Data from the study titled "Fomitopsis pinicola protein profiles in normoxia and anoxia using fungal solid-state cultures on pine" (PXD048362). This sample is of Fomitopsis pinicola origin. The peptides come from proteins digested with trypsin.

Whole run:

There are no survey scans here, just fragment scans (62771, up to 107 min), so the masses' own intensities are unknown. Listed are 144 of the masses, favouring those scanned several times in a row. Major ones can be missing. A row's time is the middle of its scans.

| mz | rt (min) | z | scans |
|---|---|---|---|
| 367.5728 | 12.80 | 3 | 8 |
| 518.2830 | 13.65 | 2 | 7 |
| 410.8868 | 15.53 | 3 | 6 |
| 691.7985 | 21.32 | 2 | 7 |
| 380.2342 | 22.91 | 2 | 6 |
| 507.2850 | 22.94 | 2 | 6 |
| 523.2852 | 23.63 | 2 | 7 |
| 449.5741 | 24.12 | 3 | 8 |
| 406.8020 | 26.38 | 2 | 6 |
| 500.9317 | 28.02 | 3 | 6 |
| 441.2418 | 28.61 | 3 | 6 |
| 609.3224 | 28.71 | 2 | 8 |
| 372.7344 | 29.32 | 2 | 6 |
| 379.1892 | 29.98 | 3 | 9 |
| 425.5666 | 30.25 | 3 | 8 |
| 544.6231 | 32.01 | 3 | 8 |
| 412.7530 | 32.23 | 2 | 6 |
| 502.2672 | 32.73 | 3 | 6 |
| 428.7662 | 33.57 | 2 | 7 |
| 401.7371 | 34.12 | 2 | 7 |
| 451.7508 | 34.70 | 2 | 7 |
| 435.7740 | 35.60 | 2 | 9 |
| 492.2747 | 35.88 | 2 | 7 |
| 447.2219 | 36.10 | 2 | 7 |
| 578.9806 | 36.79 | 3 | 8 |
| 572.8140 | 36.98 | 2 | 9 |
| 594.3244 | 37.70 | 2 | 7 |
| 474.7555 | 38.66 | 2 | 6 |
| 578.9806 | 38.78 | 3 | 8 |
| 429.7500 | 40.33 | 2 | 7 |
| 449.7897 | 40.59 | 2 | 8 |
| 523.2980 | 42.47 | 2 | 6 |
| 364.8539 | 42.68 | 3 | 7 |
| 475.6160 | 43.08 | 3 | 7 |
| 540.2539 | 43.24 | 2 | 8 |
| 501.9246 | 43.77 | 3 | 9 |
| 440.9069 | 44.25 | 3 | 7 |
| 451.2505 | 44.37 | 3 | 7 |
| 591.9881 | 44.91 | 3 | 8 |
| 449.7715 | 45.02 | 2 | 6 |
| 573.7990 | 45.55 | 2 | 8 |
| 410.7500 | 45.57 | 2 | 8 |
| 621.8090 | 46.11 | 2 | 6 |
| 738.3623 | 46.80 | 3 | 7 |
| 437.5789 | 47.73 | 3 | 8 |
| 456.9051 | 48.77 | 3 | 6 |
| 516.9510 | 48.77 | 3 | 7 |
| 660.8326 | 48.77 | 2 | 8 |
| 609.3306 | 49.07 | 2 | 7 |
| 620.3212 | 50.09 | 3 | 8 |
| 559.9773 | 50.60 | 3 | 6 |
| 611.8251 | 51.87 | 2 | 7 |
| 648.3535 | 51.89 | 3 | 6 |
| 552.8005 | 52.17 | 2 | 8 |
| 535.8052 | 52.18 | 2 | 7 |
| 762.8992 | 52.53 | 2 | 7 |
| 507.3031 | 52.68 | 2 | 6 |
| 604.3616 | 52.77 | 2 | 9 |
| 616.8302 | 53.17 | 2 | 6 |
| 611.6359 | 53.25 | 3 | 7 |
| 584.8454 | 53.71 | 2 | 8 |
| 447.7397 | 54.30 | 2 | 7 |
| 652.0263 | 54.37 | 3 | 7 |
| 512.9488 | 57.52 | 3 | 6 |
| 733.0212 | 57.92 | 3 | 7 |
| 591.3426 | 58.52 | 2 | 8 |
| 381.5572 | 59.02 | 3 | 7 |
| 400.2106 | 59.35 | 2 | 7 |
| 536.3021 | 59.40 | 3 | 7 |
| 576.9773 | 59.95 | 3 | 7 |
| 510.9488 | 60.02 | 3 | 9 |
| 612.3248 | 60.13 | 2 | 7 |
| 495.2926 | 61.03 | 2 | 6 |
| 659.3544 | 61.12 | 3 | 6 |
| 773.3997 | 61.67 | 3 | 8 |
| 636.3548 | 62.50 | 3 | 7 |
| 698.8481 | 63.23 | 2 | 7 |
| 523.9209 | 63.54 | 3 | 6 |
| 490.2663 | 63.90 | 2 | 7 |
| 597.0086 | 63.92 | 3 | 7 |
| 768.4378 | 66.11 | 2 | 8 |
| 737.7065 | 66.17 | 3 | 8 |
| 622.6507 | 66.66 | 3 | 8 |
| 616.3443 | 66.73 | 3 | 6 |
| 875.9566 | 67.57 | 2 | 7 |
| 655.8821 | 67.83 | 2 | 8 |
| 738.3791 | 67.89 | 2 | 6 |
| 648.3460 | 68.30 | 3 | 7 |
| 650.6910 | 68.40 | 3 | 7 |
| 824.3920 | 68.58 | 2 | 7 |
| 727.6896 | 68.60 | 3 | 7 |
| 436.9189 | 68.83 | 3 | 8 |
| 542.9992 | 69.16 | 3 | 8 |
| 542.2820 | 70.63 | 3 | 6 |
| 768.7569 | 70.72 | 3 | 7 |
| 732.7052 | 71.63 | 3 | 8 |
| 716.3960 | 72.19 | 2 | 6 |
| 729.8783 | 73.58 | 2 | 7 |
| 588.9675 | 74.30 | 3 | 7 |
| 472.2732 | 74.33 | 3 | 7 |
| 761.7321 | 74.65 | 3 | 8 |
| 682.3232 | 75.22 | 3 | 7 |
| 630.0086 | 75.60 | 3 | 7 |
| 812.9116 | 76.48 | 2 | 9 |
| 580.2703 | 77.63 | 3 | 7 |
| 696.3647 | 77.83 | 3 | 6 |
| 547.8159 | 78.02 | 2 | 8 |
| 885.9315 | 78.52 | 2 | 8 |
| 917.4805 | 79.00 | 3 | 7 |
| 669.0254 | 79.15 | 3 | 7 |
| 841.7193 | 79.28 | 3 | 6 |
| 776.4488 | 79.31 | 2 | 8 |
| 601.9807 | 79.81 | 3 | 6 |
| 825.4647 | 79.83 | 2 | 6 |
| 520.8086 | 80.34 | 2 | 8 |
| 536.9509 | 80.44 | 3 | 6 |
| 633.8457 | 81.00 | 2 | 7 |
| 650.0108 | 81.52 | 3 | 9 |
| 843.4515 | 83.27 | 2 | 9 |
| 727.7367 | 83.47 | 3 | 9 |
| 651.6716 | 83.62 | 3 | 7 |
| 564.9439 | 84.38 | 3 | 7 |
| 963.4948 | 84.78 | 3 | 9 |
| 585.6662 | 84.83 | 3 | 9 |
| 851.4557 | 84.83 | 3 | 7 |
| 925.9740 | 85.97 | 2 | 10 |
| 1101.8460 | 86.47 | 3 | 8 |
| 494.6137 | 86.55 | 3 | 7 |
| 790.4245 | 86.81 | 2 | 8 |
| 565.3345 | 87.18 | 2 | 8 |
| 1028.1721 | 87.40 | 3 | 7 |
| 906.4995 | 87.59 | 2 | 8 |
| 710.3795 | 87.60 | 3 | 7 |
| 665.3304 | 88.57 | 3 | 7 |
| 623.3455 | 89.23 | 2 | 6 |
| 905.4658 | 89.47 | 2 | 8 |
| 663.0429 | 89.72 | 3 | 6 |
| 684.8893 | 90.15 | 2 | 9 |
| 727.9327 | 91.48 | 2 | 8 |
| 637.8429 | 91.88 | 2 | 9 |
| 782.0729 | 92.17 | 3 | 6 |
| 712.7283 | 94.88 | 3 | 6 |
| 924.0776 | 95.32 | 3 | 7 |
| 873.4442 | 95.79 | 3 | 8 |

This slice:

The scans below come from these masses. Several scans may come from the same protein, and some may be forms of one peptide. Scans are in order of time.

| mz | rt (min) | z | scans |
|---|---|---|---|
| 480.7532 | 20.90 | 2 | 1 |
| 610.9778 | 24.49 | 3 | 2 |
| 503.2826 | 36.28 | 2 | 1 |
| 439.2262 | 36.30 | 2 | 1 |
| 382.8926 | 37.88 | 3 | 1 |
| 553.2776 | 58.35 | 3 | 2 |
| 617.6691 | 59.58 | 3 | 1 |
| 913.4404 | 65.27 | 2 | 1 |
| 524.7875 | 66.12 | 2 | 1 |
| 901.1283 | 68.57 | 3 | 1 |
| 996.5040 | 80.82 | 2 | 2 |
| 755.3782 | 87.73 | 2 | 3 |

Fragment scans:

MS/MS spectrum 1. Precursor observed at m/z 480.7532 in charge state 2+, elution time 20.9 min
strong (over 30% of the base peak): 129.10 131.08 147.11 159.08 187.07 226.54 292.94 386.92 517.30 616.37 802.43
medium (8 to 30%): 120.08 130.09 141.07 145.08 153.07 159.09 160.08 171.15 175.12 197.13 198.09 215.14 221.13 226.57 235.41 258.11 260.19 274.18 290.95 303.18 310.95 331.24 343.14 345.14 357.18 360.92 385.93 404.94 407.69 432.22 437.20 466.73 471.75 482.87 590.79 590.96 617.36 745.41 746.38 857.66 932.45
Fragment annotation: 147.11 [y1 +K] | 260.19 [y2 +L] | 331.24 [y3 +A] | 517.30 [y5 +GE] | 616.37 [y6 +V] | 745.41 [y7 +E] | 802.43 [y8 +G] | 159.08 [b2 +GT] | 345.14 [b4 +GE] | 129.10 [y1-H2O] | 130.09 [y1-NH3] | 141.07 [b2-H2O] | 198.09 [b3-H2O] | 131.08 [a2] | 471.75 [p-H2O(2+)] | 258.11 [internal-GEA] | 357.18 [internal-VGEA] | 160.08 [b2 M+1]
ID: GTGEVGEALK (prob. 99%)
From: SAM-dependent methyltransferase Erg6/SMT-type domain-containing protein (FOMPIDRAFT_1023699, S8FQH6, Fomitopsis schrenkii)

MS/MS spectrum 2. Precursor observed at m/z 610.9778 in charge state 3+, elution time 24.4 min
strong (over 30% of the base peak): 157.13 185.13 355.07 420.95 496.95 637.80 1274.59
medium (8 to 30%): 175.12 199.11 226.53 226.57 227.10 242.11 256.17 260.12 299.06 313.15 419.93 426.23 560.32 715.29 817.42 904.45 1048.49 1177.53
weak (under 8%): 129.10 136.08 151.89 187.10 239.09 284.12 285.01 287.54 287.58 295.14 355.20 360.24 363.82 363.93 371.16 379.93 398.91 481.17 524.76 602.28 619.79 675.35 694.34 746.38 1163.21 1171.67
Fragment annotation: 175.12 [y1 +R] | 360.24 [y3 +GK] | 560.32 [y5 +EA] | 675.35 [y6 +D] | 746.38 [y7 +A] | 817.42 [y8 +A] | 904.45 [y9 +S] | 1048.49 [y11 +GS] | 524.76 [y11(2+)] | 1177.53 [y12 +E] | 1274.59 [y13 +P] | 637.80 [y13(2+)] | 694.34 [y14(2+) +I] | 185.13 [b2 +IA] | 256.17 [b3 +A] | 426.23 [b5-H2O] | 157.13 [a2] | 199.11 [internal-PE-CO] | 227.10 [internal-PE] | 242.11 [internal-AST-H2O] | 260.12 [internal-AST] | 284.12 [internal-PEG]
ID: IAASTIPEGSSAADEAGKR (prob. 99%)
From: 3-hydroxybutyryl-CoA dehydrogenase (FOMPIDRAFT_132291, S8ECS8, Fomitopsis schrenkii)

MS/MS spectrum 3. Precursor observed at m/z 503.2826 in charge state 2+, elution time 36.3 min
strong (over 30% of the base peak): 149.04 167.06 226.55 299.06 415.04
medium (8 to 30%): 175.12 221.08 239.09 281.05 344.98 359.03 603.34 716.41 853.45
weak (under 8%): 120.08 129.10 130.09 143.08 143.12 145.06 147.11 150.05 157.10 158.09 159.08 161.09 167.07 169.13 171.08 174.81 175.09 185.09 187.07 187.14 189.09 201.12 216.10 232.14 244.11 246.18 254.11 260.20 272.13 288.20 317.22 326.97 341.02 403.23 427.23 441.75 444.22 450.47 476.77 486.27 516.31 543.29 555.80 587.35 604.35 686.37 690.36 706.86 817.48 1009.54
Fragment annotation: 175.12 [y1 +R] | 403.23 [y3 +VE] | 516.31 [y4 +L] | 817.48 [y7 +TIS] | 189.09 [b2 +ST] | 603.34 [b6] | 158.09 [y1-NH3] | 171.08 [b2-H2O] | 272.13 [b3-H2O] | 161.09 [a2]
ID: STTISLVER (prob. 90%)
From: ABC multidrug transporter MDR1 (FOMPIDRAFT_1021469, S8ELP5, Fomitopsis schrenkii)

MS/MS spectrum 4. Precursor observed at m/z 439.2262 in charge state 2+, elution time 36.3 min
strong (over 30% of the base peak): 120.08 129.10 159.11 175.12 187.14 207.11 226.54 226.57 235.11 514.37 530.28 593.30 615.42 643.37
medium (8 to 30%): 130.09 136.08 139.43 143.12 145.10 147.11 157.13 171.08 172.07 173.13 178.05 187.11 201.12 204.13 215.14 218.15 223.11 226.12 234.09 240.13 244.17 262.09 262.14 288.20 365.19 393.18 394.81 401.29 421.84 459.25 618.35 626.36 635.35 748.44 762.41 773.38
Fragment annotation: 147.11 [y1 +K] | 262.14 [y2 +D] | 393.18 [y3 +M] | 593.30 [y5 +SL] | 172.07 [b2 +NG] | 129.10 [y1-H2O] | 130.09 [y1-NH3]
ID: NGLSLMDK (prob. 90%)
From: 3-hydroxybutyryl-CoA dehydrogenase (FOMPIDRAFT_132291, S8ECS8, Fomitopsis schrenkii)

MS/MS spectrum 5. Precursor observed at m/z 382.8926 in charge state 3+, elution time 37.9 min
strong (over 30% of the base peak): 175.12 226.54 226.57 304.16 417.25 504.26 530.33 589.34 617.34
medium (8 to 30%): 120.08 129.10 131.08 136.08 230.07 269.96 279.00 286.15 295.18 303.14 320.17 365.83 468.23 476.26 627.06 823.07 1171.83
Fragment annotation: 175.12 [y1 +R] | 304.16 [y2 +E] | 417.25 [y3 +L] | 530.33 [y4 +L] | 320.17 [b2 +YR] | 504.26 [b4 +PS] | 617.34 [b5 +I] | 286.15 [y2-H2O] | 303.14 [b2-NH3] | 476.26 [a4] | 589.34 [a5] | 136.08 [imm(Y)]
ID: YRPSILLER (prob. 99%)
From: 3-hydroxybutyryl-CoA dehydrogenase (FOMPIDRAFT_132291, S8ECS8, Fomitopsis schrenkii)

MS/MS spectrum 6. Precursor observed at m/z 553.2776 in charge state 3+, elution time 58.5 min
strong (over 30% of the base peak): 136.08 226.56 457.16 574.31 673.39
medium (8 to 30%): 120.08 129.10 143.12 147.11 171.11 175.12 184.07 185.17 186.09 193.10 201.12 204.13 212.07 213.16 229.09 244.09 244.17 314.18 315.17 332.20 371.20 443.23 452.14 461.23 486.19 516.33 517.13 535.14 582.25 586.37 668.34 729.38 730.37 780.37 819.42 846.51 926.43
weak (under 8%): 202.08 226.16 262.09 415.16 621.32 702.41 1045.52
Fragment annotation: none
ID: not identified

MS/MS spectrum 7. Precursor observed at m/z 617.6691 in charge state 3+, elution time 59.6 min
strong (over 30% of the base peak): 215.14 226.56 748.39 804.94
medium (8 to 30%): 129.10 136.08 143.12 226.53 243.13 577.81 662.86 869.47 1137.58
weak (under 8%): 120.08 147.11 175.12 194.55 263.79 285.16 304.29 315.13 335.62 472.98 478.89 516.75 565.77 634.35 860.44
Fragment annotation: 175.12 [y1 +R] | 577.81 [y10(2+)] | 634.35 [y11(2+) +I] | 662.86 [y12(2+) +G] | 748.39 [y14(2+) +GN] | 804.94 [y15(2+) +L] | 869.47 [y16(2+) +E] | 243.13 [b2 +IE] | 1137.58 [y10-NH3] | 860.44 [y16-H2O(2+)] | 215.14 [a2] | 285.16 [internal-LGN]
ID: IELGNGIPEMRPIGQAR (prob. 90%)
From: SAM-dependent methyltransferase Erg6/SMT-type domain-containing protein (FOMPIDRAFT_1023699, S8FQH6, Fomitopsis schrenkii)

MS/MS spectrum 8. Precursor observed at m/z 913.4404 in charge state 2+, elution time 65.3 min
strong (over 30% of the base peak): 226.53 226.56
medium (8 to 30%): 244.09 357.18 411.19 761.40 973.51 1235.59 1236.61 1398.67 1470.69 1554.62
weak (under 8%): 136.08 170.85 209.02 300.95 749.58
Fragment annotation: 973.51 [y10] | 1235.59 [y12 +FD] | 1398.67 [y13 +Y] | 244.09 [b2 +QD] | 357.18 [b3 +I] | 411.19 [b4-NH3] | 136.08 [imm(Y)] | 1236.61 [y12 M+1]
ID: QDIAYFDNVGAGEVATR (prob. 90%)
From: ABC multidrug transporter MDR1 (FOMPIDRAFT_1021469, S8ELP5, Fomitopsis schrenkii)

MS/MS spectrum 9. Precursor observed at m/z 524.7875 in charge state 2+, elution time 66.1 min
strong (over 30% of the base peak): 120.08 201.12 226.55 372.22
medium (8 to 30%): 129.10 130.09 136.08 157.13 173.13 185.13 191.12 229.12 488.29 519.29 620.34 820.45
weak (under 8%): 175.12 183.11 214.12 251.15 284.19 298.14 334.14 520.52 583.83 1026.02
Fragment annotation: 372.22 [y4] | 519.29 [y5 +F] | 620.34 [y6 +T] | 820.45 [y8 +SI] | 229.12 [b2 +DL] | 129.10 [y1-H2O] | 130.09 [y1-NH3] | 298.14 [b3-H2O] | 201.12 [a2] | 120.08 [imm(F)]
ID: DLSITFPAGK (prob. 90%)
From: ABC multidrug transporter MDR1 (FOMPIDRAFT_1021469, S8ELP5, Fomitopsis schrenkii)

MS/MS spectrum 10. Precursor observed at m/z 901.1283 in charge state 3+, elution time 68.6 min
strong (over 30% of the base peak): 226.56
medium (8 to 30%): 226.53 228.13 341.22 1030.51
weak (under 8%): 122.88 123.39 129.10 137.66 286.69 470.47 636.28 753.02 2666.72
Fragment annotation: 636.28 [y5] | 228.13 [b2 +LN] | 341.22 [b3 +I]
ID: LNILLGATKPESEVTQEEIETAC(+57.02)R (prob. 60%)
From: ABC multidrug transporter MDR1 (FOMPIDRAFT_1021469, S8ELP5, Fomitopsis schrenkii), if the peptide is right

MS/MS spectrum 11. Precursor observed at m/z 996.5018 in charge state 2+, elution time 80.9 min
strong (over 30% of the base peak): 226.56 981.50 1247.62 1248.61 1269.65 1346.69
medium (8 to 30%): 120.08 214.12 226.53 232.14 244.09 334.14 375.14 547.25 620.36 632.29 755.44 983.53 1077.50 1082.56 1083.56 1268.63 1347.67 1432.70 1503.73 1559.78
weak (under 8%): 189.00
Fragment annotation: 232.14 [y2 +GR] | 620.36 [y5 +FQI] | 1077.50 [y9] | 1247.62 [y11 +GL] | 1346.69 [y12 +V] | 1559.78 [y14 +NV] | 334.14 [b3 +FAD] | 547.25 [b5 +VN] | 120.08 [imm(F)]
ID: FADVNVVGLNNNDFQIGR (prob. 90%)
From: SAM-dependent methyltransferase Erg6/SMT-type domain-containing protein (FOMPIDRAFT_1023699, S8FQH6, Fomitopsis schrenkii)

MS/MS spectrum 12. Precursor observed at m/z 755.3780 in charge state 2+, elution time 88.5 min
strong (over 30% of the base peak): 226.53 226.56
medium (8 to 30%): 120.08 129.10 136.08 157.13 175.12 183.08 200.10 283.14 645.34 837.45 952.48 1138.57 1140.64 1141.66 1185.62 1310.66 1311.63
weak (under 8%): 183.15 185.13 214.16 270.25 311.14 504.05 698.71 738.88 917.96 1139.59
Fragment annotation: 175.12 [y1 +R] | 837.45 [y6] | 952.48 [y7 +D] | 1138.57 [y8 +W] | 1310.66 [y10 +TA] | 200.10 [b2 +AQ] | 183.08 [b2-NH3] | 283.14 [b3-H2O] | 136.08 [imm(Y)]
ID: AQTAWDYITVWR (prob. 90%)
From: SAM-dependent methyltransferase Erg6/SMT-type domain-containing protein (FOMPIDRAFT_1023699, S8FQH6, Fomitopsis schrenkii)

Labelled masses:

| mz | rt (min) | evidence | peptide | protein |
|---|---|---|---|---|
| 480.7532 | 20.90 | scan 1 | GTGEVGEALK | SAM-dependent methyltransferase Erg6/SMT-type domain-containing protein (S8FQH6) |
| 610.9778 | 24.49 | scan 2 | IAASTIPEGSSAADEAGKR | 3-hydroxybutyryl-CoA dehydrogenase (S8ECS8) |
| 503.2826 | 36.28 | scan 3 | STTISLVER | ABC multidrug transporter MDR1 (S8ELP5) |
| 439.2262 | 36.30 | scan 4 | NGLSLMDK | 3-hydroxybutyryl-CoA dehydrogenase (S8ECS8) |
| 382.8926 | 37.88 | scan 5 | YRPSILLER | 3-hydroxybutyryl-CoA dehydrogenase (S8ECS8) |
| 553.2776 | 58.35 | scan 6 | no label | - |
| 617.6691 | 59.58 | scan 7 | IELGNGIPEMRPIGQAR | SAM-dependent methyltransferase Erg6/SMT-type domain-containing protein (S8FQH6) |
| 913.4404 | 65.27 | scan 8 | QDIAYFDNVGAGEVATR | ABC multidrug transporter MDR1 (S8ELP5) |
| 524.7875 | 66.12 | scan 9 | DLSITFPAGK | ABC multidrug transporter MDR1 (S8ELP5) |
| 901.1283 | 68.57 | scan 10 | LNILLGATKPESEVTQEEIETAC(+57.02)R (uncertain) | ABC multidrug transporter MDR1 (S8ELP5), if the peptide is right |
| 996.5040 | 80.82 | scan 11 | FADVNVVGLNNNDFQIGR | SAM-dependent methyltransferase Erg6/SMT-type domain-containing protein (S8FQH6) |
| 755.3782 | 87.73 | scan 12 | AQTAWDYITVWR | SAM-dependent methyltransferase Erg6/SMT-type domain-containing protein (S8FQH6) |

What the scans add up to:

- Scans 1, 7, 11 and 12: 4 peptides of SAM-dependent methyltransferase Erg6/SMT-type domain-containing protein (FOMPIDRAFT_1023699, S8FQH6, Fomitopsis schrenkii). These scans cover residues 113-130, 220-236, 272-283 and 308-317 of its 346 residues.
- Scans 2, 4 and 5: 3 peptides of 3-hydroxybutyryl-CoA dehydrogenase (FOMPIDRAFT_132291, S8ECS8, Fomitopsis schrenkii). These scans cover residues 46-53, 134-152 and 277-285 of its 305 residues.
- Scans 3, 8 and 9: 3 peptides of ABC multidrug transporter MDR1 (FOMPIDRAFT_1021469, S8ELP5, Fomitopsis schrenkii). These scans cover residues 192-208, 446-455 and 468-476 of its 1330 residues. Scan 10 may belong here too.